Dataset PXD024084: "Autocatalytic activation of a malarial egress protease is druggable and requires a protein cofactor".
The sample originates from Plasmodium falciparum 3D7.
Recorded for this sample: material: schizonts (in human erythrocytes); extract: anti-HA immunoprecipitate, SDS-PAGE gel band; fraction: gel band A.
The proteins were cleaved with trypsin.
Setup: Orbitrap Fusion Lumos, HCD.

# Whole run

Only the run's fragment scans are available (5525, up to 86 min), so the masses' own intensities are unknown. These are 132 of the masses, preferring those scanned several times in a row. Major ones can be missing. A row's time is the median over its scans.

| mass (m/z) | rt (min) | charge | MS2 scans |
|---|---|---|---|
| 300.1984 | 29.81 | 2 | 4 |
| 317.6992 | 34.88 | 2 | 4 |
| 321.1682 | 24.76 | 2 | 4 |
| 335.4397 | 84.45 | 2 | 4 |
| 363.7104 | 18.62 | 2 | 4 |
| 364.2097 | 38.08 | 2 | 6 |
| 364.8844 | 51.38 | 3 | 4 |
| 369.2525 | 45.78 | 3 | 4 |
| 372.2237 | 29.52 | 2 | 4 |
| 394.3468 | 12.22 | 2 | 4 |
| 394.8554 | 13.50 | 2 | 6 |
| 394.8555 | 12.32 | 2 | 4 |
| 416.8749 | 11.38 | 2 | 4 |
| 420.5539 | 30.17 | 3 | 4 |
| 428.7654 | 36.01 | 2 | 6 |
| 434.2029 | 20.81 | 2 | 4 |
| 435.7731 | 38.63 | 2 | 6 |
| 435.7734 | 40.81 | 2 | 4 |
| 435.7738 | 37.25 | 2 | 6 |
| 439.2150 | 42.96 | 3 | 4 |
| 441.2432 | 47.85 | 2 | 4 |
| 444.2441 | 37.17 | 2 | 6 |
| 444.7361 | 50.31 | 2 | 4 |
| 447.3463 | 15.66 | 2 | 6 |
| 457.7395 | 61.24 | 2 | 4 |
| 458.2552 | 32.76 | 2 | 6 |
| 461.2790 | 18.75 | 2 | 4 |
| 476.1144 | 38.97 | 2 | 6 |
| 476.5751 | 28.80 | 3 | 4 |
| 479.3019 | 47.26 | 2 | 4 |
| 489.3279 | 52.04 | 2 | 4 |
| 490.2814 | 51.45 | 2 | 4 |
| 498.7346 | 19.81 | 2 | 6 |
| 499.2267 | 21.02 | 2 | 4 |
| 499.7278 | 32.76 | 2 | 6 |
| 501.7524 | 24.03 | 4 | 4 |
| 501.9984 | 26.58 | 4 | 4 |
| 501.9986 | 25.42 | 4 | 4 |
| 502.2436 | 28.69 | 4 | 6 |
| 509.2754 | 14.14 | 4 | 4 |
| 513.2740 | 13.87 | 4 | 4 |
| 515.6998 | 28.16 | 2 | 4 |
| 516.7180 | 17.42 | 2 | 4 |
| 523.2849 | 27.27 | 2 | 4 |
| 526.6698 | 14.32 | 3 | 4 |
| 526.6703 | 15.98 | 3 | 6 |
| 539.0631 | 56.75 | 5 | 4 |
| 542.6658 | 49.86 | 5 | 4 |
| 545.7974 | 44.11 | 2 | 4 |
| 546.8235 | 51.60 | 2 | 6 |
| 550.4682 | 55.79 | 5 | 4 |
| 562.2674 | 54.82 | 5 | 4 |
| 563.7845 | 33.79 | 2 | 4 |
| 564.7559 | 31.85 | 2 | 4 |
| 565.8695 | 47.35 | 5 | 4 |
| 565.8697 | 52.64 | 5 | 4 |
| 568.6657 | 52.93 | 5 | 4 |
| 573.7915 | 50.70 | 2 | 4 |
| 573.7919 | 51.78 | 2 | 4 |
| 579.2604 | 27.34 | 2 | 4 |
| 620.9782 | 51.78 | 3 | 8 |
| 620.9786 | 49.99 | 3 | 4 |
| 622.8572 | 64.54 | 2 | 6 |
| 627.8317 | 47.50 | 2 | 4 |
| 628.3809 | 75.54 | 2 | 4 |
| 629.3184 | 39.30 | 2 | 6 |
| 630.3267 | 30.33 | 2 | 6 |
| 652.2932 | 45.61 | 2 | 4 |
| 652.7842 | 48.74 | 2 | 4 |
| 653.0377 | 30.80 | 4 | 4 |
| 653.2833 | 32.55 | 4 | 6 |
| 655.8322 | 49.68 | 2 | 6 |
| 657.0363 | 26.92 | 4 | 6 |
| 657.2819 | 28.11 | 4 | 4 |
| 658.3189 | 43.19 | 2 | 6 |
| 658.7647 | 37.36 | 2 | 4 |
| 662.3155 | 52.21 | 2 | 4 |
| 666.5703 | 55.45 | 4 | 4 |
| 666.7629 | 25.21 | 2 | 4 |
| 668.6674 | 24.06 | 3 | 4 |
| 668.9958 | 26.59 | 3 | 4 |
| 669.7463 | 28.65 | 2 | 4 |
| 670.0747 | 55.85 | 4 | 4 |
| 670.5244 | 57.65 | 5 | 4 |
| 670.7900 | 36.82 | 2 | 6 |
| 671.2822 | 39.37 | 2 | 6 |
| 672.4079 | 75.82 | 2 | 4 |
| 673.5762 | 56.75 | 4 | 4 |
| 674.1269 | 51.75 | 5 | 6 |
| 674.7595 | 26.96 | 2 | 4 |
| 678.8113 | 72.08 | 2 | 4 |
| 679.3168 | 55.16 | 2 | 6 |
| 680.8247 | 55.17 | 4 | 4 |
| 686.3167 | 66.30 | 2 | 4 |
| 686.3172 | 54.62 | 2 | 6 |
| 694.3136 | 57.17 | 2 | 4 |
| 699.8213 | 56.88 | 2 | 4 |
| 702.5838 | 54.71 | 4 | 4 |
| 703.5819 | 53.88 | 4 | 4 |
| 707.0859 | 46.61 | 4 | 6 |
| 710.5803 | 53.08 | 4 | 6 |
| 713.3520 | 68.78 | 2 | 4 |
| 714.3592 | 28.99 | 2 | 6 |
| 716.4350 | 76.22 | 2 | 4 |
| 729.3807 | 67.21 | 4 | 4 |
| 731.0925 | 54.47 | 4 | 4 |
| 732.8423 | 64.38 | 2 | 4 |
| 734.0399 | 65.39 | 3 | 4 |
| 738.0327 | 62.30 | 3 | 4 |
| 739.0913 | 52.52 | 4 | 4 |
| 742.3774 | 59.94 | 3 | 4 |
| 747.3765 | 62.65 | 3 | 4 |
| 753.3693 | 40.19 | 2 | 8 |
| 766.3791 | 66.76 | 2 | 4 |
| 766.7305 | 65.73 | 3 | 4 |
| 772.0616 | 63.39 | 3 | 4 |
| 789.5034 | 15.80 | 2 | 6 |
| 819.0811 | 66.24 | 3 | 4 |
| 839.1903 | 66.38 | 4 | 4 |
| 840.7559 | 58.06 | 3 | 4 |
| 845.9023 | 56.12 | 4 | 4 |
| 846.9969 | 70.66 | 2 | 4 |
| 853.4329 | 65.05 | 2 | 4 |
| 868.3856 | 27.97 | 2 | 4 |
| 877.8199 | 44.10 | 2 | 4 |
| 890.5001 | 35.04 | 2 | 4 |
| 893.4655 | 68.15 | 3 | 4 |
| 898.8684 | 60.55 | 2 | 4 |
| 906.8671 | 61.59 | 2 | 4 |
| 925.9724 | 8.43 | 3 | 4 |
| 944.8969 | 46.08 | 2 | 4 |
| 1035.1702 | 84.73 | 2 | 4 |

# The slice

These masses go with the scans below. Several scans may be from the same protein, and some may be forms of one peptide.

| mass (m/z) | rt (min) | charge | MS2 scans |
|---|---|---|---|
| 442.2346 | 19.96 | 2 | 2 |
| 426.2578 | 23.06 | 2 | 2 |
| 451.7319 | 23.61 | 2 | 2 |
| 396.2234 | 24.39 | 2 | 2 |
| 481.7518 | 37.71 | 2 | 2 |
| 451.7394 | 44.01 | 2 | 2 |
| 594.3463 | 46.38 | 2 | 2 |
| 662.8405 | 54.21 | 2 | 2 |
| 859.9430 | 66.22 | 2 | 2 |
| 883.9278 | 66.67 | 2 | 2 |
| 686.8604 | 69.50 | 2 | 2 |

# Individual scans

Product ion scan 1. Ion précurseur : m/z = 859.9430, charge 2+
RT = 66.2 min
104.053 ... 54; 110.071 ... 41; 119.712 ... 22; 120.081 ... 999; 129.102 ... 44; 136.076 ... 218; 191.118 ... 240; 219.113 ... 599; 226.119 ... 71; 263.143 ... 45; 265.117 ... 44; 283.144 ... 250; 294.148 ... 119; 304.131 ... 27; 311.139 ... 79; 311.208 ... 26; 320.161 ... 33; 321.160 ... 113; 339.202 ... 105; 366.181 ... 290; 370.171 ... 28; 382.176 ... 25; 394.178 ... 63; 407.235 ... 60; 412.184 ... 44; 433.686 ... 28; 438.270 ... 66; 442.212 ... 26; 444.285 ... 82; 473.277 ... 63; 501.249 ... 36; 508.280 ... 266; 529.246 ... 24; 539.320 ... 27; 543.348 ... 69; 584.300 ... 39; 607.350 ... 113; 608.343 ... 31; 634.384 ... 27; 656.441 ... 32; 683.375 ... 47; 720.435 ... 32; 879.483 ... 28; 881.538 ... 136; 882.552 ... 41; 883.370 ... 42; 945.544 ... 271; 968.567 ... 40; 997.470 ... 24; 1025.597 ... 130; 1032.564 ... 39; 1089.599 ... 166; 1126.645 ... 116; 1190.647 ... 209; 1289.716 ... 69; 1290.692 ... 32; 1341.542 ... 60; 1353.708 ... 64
Peaks accounted for:
ion	m/z
imm. F	120.081
b2	219.113
b3	366.181
y8	945.544
y4	508.280
int FY-CO	283.144
a2	191.118
imm. Y	136.076
y11	1190.647
y10	1089.599
y10-CH4SO	1025.597
y2	294.148
y11-CH4SO	1126.645
y5	607.350
int PQI	339.202
y4-CH4SO	444.285
int FY	311.139
int PQ	226.119
y12-CH4SO	1289.716
y5-CH4SO	543.348
int PQIV	438.270
y12	1353.708
int FYT-H2O	394.178
y8++	473.277
y3	407.235
imm. M	104.053
int FYT	412.184
int YT	265.117
y1-H2O	129.102
a4	501.249
y6	720.435
int GSPQ	370.171
int PQIVT	539.320
int AFY	382.176
b4	529.246
Best candidate: FAFYTGSPQIVTLM[Oxidation]K (confidence 99%)
From: Ring-infected erythrocyte surface antigen (PF3D7_1149200, Q8IHN1)

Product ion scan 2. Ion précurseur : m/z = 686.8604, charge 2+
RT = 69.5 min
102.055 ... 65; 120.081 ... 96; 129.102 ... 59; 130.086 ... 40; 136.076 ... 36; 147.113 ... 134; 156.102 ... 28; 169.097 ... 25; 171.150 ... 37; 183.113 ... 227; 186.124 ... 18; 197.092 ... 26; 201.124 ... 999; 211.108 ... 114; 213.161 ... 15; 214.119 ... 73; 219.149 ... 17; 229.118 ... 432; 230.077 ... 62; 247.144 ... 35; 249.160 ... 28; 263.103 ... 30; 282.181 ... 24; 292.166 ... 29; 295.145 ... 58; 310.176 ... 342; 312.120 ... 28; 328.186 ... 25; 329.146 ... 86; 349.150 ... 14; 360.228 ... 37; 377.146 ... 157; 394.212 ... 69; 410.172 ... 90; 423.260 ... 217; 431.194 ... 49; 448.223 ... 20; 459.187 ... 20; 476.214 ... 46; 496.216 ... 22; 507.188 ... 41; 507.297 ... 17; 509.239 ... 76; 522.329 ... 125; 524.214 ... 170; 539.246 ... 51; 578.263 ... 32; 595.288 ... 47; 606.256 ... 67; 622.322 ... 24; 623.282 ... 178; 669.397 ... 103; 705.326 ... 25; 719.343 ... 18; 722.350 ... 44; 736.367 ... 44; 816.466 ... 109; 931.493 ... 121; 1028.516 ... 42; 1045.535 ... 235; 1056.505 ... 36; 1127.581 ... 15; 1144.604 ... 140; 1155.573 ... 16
Peaks accounted for:
ion	m/z
a2	201.124
b2	229.118
y2	310.176
y8	1045.535
y3	423.260
int NDFF	524.214
int NDF	377.146
y9	1144.604
y1	147.113
y4	522.329
y7	931.493
b2-H2O	211.108
y6	816.466
y5	669.397
imm. F	120.081
int DFF	410.172
int VND	329.146
int DFFV	509.239
int VN	214.119
int FFV	394.212
a1	102.055
int ND	230.077
y1-H2O	129.102
int FF	295.145
b5-H2O	539.246
int VNDF	476.214
y8-NH3	1028.516
y1-NH3	130.086
int FVI	360.228
imm. Y	136.076
int FV	247.144
int DF	263.103
y2-H2O	292.166
b3	328.186
int VN-CO	186.124
int FV-CO	219.149
int FFVI	507.297
int VI	213.161
y9-NH3	1127.581
Best candidate: EVVNDFFVIYK (confidence 99%)
From: Cytoadherence linked asexual protein 9 (PF3D7_0935800, Q8I2G2)

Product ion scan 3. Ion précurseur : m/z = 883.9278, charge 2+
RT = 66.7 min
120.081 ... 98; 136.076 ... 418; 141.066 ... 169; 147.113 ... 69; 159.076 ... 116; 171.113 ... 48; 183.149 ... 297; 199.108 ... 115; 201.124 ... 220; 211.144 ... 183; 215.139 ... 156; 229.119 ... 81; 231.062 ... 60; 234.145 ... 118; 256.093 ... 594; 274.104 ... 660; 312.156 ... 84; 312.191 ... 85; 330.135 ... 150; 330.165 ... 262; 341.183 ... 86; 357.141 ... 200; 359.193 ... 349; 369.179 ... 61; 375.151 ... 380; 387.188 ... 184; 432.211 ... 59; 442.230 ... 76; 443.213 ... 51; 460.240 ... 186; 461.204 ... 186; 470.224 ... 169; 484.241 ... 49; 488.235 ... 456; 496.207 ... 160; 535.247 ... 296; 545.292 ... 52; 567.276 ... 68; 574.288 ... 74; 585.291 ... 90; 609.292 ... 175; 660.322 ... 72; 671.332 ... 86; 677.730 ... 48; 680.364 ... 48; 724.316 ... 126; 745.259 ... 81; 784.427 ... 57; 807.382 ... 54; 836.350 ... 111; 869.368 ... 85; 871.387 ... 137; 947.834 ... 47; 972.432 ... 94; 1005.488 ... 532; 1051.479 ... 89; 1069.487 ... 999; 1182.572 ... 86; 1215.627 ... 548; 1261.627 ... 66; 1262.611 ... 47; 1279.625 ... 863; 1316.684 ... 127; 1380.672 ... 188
Peaks accounted for:
ion	m/z
y9	1069.487
y11	1279.625
b3	274.104
b3-H2O	256.093
y11-CH4SO	1215.627
y9-CH4SO	1005.488
b5	488.235
a4	359.193
int PL-CO	183.149
y9++	535.247
int TDI	330.165
int DI-CO	201.124
y12	1380.672
int PTFD	461.204
a5	460.240
b4	387.188
int PL	211.144
y5	609.292
b5-H2O	470.224
b2-H2O	141.066
y4	496.207
int IT	215.139
y7	871.387
y6	724.316
y2	234.145
b2	159.076
int TP	199.108
imm. F	120.081
y8	972.432
b6	585.291
y9-H2O	1051.479
y10	1182.572
int ITP	312.191
int TDI-H2O	312.156
int DI	229.119
int PTFDI	574.288
y6-CH4SO	660.322
y1	147.113
b6-H2O	567.276
b4-H2O	369.179
y4-CH4SO	432.211
y5-CH4SO	545.292
b7-H2O	680.364
int TP-CO	171.113
Best candidate: GTDITPLPTFDIM[Oxidation]DSK (confidence 99%)
From: Cytoadherence linked asexual protein 9 (PF3D7_0935800, Q8I2G2)

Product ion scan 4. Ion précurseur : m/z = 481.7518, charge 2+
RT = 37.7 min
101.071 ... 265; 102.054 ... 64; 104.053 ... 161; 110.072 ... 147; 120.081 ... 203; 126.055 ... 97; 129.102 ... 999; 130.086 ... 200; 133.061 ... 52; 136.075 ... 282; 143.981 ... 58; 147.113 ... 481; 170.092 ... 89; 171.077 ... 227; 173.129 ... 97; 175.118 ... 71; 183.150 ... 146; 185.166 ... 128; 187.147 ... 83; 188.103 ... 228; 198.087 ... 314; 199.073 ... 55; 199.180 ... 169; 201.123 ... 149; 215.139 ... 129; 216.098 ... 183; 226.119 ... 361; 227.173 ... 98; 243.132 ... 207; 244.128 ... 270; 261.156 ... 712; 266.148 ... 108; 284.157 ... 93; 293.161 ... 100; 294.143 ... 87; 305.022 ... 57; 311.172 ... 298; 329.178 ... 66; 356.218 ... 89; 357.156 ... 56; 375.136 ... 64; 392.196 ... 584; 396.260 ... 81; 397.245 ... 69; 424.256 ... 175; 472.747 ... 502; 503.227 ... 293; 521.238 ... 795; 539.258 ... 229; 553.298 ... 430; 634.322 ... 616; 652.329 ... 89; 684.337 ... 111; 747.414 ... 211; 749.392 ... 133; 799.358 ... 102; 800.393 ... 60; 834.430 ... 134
Peaks accounted for:
ion	m/z
y1-H2O	129.102
y4	521.238
y2	261.156
y5	634.322
y3	392.196
prec-H2O++	472.747
y1	147.113
b5-H2O	553.298
b2-H2O	198.087
b3-H2O	311.172
y4-H2O	503.227
y2-NH3	244.128
a1	101.071
a2	188.103
int LE	243.132
y1-NH3	130.086
b2	216.098
b4-H2O	424.256
int LL-CO	199.180
imm. M	104.053
int SL	201.123
int LE-CO	215.139
b6-H2O	684.337
b7-NH3	799.358
int LL	227.173
int SL-CO	173.129
int LLE	356.218
b3	329.178
imm. E	102.054
int EMN	375.136
b2-NH3	199.073
Best candidate: QSLLEMNK (confidence 99%)
From: Cytoadherence linked asexual protein 9 (PF3D7_0935800, Q8I2G2)

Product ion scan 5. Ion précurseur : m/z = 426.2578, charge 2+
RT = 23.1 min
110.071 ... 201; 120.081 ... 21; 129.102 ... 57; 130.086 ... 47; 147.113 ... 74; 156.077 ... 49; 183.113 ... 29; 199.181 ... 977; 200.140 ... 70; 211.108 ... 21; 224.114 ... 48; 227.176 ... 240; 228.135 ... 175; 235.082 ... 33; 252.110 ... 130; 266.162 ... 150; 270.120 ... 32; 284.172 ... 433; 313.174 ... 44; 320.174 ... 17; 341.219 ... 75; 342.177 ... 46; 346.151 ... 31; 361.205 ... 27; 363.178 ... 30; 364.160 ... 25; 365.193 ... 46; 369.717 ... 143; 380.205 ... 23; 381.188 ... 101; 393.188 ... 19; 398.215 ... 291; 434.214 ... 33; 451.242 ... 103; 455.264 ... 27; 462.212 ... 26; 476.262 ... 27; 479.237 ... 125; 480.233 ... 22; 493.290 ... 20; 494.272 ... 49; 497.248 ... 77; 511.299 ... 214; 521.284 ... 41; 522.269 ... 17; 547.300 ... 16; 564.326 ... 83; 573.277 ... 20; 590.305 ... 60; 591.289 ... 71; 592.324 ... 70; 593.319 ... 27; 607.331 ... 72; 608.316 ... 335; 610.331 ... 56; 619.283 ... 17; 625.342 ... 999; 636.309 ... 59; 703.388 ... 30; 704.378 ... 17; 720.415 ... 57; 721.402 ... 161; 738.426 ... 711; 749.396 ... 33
Peaks accounted for:
ion	m/z
y5	625.342
a2	199.181
y6	738.426
y2	284.172
y5-NH3	608.316
y3	398.215
b2	227.176
y4	511.299
imm. H	110.071
int LN	228.135
y6-NH3	721.402
y2-H2O	266.162
y6++	369.717
int NH	252.110
int NLNH	479.237
y3-NH3	381.188
b3	341.219
y1	147.113
int LN-CO	200.140
y1-H2O	129.102
y4-NH3	494.272
int NH-CO	224.114
y1-NH3	130.086
int NLN	342.177
int LNH	365.193
y5++	313.174
int LNLN	455.264
y6-NH3++	361.205
y3-H2O	380.205
y4-H2O	493.290
Best candidate: ILNLNHK (confidence 99%)
From: Ring-infected erythrocyte surface antigen (PF3D7_1149200, Q8IHN1)

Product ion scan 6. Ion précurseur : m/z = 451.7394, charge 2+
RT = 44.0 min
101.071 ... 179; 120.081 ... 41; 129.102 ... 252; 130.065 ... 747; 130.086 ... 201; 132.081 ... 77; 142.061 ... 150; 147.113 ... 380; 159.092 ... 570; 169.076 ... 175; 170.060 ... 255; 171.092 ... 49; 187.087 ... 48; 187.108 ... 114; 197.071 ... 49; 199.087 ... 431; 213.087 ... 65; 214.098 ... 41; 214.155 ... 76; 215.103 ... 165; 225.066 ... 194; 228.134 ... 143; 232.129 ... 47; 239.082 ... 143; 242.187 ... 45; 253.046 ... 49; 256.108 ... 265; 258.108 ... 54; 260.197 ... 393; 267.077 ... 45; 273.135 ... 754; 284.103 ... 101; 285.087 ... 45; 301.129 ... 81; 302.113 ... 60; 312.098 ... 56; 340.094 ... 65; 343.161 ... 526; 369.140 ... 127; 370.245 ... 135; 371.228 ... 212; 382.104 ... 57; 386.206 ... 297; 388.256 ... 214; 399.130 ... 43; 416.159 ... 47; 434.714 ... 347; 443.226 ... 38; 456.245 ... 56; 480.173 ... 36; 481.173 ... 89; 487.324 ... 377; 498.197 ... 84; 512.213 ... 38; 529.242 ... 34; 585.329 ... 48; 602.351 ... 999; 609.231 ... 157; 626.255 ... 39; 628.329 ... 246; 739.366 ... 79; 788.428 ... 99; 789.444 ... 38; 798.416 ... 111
Peaks accounted for:
ion	m/z
y5	602.351
a2	273.135
imm. W	159.092
int DVQ	343.161
y2	260.197
y1	147.113
y4	487.324
y6-NH3++	386.206
y1-H2O	129.102
y3	388.256
y3-NH3	371.228
y1-NH3	130.086
imm. Q	101.071
int DV	215.103
int VQ	228.134
y3-H2O	370.245
int DV-CO	187.108
b2-NH3	284.103
y6	788.428
b4-NH3	498.197
b2	301.129
int WD	302.113
int DVQI	456.245
y5-NH3	585.329
b3	416.159
y2-H2O	242.187
b3-NH3	399.130
b5-NH3	626.255
prec-NH3++	443.226
int WDVQ	529.242
Best candidate: NWDVQIK (confidence 99%)
From: Ring-infected erythrocyte surface antigen (PF3D7_1149200, Q8IHN1)

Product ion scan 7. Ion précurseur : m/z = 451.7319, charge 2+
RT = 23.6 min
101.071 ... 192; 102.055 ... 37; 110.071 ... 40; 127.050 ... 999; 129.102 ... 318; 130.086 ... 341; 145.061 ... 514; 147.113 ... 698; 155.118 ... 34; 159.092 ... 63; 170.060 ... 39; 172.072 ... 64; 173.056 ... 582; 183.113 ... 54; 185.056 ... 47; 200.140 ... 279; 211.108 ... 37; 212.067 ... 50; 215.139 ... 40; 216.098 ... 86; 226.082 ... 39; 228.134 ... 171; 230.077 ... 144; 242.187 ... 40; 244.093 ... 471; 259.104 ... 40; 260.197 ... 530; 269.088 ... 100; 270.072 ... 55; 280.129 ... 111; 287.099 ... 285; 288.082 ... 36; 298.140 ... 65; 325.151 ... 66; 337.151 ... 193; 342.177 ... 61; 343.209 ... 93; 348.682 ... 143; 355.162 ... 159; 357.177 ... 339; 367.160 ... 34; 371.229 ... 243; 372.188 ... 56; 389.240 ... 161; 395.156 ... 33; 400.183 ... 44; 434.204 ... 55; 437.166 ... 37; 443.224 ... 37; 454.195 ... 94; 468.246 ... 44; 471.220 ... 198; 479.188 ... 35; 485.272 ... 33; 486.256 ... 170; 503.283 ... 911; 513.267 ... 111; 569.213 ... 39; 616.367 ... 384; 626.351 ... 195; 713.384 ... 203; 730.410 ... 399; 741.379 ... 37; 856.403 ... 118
Peaks accounted for:
ion	m/z
y4	503.283
y1	147.113
b2	173.056
y2	260.197
a2	145.061
int NE	244.093
y6	730.410
y5	616.367
y1-NH3	130.086
int INE	357.177
y1-H2O	129.102
b3	287.099
int NI-CO	200.140
y3-H2O	371.229
y6-NH3	713.384
int NINE	471.220
int NI	228.134
y4-NH3	486.256
y3	389.240
int DN	230.077
b3-H2O	269.088
int NE-CO	216.098
int NIN	342.177
a4	372.188
b3-NH3	270.072
b4	400.183
y2-H2O	242.187
a3	259.104
int NE-H2O	226.082
prec-NH3++	443.224
imm. E	102.055
y4-H2O	485.272
Best candidate: GDNINEIK (confidence 99%)
From: Cytoadherence linked asexual protein 9 (PF3D7_0935800, Q8I2G2)

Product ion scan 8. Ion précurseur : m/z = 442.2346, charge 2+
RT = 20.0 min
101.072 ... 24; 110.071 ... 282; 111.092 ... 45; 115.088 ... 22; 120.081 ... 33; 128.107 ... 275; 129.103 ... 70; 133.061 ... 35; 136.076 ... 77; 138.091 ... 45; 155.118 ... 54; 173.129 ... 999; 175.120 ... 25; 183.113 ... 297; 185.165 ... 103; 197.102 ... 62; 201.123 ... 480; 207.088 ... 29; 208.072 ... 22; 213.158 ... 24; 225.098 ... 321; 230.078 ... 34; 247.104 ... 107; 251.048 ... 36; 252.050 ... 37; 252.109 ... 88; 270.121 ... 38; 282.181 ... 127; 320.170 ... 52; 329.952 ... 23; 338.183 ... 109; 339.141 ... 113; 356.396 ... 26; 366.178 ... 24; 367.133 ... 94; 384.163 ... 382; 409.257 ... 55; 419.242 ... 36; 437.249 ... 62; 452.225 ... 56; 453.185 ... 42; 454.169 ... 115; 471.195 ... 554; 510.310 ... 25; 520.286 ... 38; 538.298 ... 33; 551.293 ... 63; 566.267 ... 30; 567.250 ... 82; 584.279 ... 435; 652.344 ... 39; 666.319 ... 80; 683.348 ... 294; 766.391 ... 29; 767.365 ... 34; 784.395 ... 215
Peaks accounted for:
ion	m/z
a2	173.129
y4	471.195
b2	201.123
y5	584.279
y3	384.163
int SH	225.098
b2-H2O	183.113
y6	683.348
imm. H	110.071
y7	784.395
b3-H2O	282.181
y4-NH3	454.169
int SHN	339.141
int ISH	338.183
y2	247.104
int VI-CO	185.165
y3-NH3	367.133
int HN	252.109
y5-NH3	567.250
y6-NH3	666.319
int SH-CO	197.102
int VISH	437.249
int ISHN	452.225
int ISH-H2O	320.170
y4-H2O	453.185
y1	133.061
y2-NH3	230.078
y7-NH3	767.365
y5-H2O	566.267
y7-H2O	766.391
int SH-H2O	207.088
int VI	213.158
Best candidate: VTVISHNN (confidence 99%)
From: Serine-repeat antigen protein 6 (SERA6, Q9TY96)

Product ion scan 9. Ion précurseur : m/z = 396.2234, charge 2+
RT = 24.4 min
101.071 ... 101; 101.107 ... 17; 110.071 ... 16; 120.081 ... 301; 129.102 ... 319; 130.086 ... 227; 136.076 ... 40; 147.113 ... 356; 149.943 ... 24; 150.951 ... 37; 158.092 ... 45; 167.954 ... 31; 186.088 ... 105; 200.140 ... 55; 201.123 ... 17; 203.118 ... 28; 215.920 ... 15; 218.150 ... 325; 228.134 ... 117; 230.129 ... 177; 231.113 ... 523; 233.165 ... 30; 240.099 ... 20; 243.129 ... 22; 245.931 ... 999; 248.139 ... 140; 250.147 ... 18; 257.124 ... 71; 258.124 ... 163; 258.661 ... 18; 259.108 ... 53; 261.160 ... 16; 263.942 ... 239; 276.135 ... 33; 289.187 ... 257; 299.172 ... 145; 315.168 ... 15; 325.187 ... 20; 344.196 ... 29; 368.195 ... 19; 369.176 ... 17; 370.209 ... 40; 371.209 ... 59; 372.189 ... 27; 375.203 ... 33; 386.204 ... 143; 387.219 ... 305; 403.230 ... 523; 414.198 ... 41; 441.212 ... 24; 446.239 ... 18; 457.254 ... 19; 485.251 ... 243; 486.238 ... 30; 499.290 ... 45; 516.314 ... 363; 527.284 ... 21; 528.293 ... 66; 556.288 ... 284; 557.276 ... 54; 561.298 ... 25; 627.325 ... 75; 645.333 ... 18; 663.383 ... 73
Peaks accounted for:
ion	m/z
y4	403.230
y5	516.314
y1	147.113
y2	218.150
y1-H2O	129.102
prec-H2O++	387.219
imm. F	120.081
b5-H2O	556.288
y3	289.187
b4-H2O	485.251
y1-NH3	130.086
b2-H2O	258.124
int INA	299.172
y4-NH3	386.204
a2	248.139
int IN	228.134
int NA	186.088
a1	101.071
b6-H2O	627.325
y6	663.383
int NAA	257.124
b3-H2O	371.209
y2-H2O	200.140
b5-NH3	557.276
b2-NH3	259.108
y5-NH3	499.290
int NA-CO	158.092
int INAA	370.209
int FIN	375.203
b2	276.135
b4-NH3	486.238
int FI-CO	233.165
b3-NH3	372.189
b6	645.333
y5-NH3++	250.147
int FINA	446.239
y5++	258.661
y2-NH3	201.123
imm. K	101.107
int FI	261.160
Best candidate: QFINAAK (confidence 99%)
From: Trypsin (P00761, Sus scrofa), a common contaminant

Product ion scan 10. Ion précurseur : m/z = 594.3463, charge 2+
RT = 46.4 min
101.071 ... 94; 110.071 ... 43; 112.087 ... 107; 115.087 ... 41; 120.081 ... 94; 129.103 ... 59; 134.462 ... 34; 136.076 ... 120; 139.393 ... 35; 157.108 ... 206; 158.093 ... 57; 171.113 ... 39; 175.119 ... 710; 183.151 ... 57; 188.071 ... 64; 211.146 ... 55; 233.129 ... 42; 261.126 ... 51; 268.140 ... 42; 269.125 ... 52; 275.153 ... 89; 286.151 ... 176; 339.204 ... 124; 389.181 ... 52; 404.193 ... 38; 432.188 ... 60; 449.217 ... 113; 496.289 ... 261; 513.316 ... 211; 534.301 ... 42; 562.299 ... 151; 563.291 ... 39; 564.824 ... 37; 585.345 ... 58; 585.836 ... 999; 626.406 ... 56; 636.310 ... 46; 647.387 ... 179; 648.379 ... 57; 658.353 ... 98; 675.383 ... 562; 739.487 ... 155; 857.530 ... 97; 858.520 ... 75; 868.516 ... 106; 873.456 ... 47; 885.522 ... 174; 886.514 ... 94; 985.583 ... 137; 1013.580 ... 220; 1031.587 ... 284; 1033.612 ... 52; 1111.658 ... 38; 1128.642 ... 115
Peaks accounted for:
ion	m/z
prec-NH3++	585.836
y1	175.119
b5	675.383
y8	1031.587
y4-NH3	496.289
b8	1013.580
y4	513.316
y1-H2O	157.108
a5	647.387
y2-NH3	286.151
b7	885.522
y6	739.487
b4	562.299
a8	985.583
int PLQ	339.204
imm. Y	136.076
b3	449.217
imm. R-NH3	112.087
y7	868.516
b5-NH3	658.353
a7	857.530
imm. Q	101.071
b3-NH3	432.188
prec-H2O++	585.345
int IP-CO	183.151
y1-NH3	158.093
y5	626.406
int IP	211.146
a4	534.301
Best candidate: RYELIPLQR (confidence 99%)
From: Cytoadherence linked asexual protein 9 (PF3D7_0935800, Q8I2G2)

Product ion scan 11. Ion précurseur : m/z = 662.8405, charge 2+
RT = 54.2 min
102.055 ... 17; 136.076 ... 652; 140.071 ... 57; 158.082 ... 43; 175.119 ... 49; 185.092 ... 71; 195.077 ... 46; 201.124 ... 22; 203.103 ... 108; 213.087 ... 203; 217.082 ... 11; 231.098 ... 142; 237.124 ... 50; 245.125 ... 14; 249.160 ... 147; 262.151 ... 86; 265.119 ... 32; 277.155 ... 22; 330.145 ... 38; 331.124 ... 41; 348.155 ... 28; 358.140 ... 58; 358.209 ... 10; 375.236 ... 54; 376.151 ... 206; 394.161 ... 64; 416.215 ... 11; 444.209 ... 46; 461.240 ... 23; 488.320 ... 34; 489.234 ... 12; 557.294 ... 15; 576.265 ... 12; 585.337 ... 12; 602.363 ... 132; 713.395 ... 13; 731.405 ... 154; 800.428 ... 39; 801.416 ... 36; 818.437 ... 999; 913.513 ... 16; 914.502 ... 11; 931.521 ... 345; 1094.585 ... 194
Peaks accounted for:
ion	m/z
y7	818.437
imm. Y	136.076
y8	931.521
b3-H2O	376.151
b2-H2O	213.087
y9	1094.585
y6	731.405
int YI-CO	249.160
b2	231.098
y5	602.363
a2	203.103
y2	262.151
b3	394.161
y3	375.236
int TY-CO	237.124
y1	175.119
int ISEN	444.209
int SEN	331.124
y7-H2O	800.428
y7-NH3	801.416
y4	488.320
int TY	265.119
int YI	277.155
int IS	201.124
a1	102.055
y8-H2O	913.513
y2-NH3	245.125
y6-H2O	713.395
b4-H2O	489.234
b5-H2O	576.265
y5-NH3	585.337
y8-NH3	914.502
int SE	217.082
y3-NH3	358.209
Best candidate: ETYISENLISR (confidence 99%)
From: Ring-infected erythrocyte surface antigen (PF3D7_1149200, Q8IHN1)

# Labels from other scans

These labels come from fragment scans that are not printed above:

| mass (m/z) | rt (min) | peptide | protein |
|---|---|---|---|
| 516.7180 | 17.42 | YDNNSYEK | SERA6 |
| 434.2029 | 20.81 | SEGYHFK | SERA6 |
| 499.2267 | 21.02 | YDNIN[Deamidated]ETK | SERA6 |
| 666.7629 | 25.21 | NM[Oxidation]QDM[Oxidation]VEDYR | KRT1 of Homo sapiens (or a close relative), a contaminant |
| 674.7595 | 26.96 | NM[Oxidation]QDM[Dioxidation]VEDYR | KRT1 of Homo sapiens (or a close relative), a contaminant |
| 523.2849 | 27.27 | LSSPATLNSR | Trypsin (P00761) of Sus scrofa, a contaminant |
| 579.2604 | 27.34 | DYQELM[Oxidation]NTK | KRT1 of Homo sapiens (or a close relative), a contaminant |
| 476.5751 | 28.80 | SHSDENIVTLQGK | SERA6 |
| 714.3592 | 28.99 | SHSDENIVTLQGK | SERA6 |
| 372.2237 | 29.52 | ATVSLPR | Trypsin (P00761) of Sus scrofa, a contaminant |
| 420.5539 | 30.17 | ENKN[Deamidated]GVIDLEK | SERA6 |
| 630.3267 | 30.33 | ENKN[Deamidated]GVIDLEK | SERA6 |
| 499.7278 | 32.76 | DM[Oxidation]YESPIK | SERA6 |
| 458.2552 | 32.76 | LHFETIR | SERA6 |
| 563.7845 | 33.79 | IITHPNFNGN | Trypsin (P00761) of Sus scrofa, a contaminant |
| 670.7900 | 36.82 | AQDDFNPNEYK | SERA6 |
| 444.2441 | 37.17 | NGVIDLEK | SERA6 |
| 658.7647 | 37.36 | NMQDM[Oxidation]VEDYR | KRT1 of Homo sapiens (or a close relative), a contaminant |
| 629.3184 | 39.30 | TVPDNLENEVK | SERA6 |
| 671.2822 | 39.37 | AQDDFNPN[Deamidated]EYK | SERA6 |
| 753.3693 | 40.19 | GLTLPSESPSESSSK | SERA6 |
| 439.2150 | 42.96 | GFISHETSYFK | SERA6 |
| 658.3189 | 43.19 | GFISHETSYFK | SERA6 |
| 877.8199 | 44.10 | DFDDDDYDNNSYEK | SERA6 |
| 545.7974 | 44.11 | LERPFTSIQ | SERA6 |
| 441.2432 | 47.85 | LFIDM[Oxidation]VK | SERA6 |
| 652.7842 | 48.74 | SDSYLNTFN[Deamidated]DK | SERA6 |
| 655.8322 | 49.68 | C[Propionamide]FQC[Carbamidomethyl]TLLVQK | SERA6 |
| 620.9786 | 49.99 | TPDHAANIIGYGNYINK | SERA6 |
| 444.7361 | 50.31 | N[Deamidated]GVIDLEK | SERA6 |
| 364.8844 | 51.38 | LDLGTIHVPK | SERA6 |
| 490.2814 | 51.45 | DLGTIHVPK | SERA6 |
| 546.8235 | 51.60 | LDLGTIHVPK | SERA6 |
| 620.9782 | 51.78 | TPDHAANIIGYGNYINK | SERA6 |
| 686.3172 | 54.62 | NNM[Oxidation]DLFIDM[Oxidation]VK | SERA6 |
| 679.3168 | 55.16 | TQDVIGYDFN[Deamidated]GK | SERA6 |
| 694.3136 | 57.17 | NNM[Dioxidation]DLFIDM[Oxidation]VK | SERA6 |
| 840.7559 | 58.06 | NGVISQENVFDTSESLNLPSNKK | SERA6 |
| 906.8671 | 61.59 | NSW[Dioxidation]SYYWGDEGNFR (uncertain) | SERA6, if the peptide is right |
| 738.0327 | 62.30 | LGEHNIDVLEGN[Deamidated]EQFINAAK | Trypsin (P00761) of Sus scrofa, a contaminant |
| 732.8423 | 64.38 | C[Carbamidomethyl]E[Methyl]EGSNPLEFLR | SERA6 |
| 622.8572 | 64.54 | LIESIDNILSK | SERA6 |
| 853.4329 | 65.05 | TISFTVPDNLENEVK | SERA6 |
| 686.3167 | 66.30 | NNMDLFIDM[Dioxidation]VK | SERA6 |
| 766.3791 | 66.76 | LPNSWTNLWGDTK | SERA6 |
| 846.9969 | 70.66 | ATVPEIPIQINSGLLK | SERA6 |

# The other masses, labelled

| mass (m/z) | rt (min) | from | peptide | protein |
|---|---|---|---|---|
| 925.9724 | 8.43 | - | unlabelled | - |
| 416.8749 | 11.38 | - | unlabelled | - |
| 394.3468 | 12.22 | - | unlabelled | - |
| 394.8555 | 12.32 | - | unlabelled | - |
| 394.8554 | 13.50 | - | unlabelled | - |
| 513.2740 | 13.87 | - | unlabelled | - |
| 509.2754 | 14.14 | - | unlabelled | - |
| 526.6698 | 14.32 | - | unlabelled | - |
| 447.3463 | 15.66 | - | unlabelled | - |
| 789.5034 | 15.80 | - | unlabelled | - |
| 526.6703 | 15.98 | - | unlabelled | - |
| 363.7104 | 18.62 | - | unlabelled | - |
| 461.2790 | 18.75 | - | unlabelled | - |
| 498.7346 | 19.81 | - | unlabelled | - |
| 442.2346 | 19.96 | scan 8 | VTVISHNN | SERA6 |
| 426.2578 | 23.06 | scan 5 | ILNLNHK | Ring-infected erythrocyte surface antigen (Q8IHN1) |
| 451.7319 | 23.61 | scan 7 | GDNINEIK | Cytoadherence linked asexual protein 9 (Q8I2G2) |
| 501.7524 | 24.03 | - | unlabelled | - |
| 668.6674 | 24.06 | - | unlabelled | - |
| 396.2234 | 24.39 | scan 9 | QFINAAK | Trypsin (P00761) of Sus scrofa, a contaminant |
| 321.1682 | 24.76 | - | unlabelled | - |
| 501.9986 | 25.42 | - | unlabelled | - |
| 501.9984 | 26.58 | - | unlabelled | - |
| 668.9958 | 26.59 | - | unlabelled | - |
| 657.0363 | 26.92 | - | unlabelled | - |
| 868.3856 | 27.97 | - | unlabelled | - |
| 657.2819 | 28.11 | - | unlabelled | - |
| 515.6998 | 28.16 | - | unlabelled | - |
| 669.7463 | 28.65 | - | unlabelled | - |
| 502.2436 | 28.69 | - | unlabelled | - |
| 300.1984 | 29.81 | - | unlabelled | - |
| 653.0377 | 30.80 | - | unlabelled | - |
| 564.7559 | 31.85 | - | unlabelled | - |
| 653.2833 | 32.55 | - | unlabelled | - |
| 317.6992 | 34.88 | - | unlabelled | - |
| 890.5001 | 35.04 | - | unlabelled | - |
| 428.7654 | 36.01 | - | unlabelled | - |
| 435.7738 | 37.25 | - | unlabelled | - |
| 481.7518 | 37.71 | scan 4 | QSLLEMNK | Cytoadherence linked asexual protein 9 (Q8I2G2) |
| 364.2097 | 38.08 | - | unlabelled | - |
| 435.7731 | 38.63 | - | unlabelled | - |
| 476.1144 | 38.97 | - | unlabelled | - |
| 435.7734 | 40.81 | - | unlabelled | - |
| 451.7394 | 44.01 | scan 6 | NWDVQIK | Ring-infected erythrocyte surface antigen (Q8IHN1) |
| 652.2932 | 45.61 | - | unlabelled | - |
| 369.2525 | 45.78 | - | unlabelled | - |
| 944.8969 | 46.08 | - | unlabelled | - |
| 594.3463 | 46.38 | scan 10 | RYELIPLQR | Cytoadherence linked asexual protein 9 (Q8I2G2) |
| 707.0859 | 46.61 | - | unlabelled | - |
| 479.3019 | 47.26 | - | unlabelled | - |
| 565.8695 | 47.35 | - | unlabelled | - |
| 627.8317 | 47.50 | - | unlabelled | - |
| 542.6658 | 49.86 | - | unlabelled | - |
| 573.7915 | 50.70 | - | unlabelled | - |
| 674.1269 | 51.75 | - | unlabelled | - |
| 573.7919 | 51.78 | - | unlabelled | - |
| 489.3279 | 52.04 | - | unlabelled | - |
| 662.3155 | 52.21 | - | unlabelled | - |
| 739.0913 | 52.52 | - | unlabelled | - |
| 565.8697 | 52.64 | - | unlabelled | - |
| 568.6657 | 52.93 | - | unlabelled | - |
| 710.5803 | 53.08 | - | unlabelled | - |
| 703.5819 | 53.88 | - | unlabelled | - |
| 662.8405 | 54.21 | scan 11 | ETYISENLISR | Ring-infected erythrocyte surface antigen (Q8IHN1) |
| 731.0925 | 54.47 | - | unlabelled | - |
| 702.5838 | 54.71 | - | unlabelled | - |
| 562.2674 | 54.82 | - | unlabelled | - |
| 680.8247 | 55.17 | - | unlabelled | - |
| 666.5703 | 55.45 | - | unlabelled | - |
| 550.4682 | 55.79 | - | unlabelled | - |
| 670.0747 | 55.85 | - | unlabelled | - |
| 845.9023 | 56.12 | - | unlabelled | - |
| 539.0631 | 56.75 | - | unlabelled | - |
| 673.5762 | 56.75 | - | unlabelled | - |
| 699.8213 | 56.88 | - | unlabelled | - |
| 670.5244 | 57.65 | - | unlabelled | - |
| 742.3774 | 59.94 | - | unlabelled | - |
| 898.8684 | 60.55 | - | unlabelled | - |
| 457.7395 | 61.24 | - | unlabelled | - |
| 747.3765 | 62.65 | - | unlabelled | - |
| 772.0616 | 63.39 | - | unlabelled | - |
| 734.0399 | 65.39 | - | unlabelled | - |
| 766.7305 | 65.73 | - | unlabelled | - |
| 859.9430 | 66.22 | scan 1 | FAFYTGSPQIVTLM[Oxidation]K | Ring-infected erythrocyte surface antigen (Q8IHN1) |
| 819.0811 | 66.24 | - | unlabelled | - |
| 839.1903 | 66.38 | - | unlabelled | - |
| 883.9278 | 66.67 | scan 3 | GTDITPLPTFDIM[Oxidation]DSK | Cytoadherence linked asexual protein 9 (Q8I2G2) |
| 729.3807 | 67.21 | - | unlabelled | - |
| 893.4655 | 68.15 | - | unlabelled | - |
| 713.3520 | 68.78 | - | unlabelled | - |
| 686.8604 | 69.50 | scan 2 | EVVNDFFVIYK | Cytoadherence linked asexual protein 9 (Q8I2G2) |
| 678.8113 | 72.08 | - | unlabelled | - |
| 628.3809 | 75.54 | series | likely a PEG-type polymer or detergent, one of a series 44.026 Da apart in neutral mass | - |
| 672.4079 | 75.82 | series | likely a PEG-type polymer or detergent, one of a series 44.026 Da apart in neutral mass | - |
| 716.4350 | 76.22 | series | likely a PEG-type polymer or detergent, one of a series 44.026 Da apart in neutral mass | - |
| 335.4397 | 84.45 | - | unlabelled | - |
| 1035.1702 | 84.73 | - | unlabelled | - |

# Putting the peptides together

- Scans 1, 5, 6 and 11: 4 peptides of Ring-infected erythrocyte surface antigen (PF3D7_1149200, Q8IHN1). These scans cover residues 661-675, 706-716, 726-732 and 828-834 of its 1090 residues.
- Scans 2, 3, 4, 7 and 10: 5 peptides of Cytoadherence linked asexual protein 9 (PF3D7_0935800, Q8I2G2). These scans cover residues 27-34, 161-168, 868-878, 1270-1285 and 1326-1334 of its 1340 residues.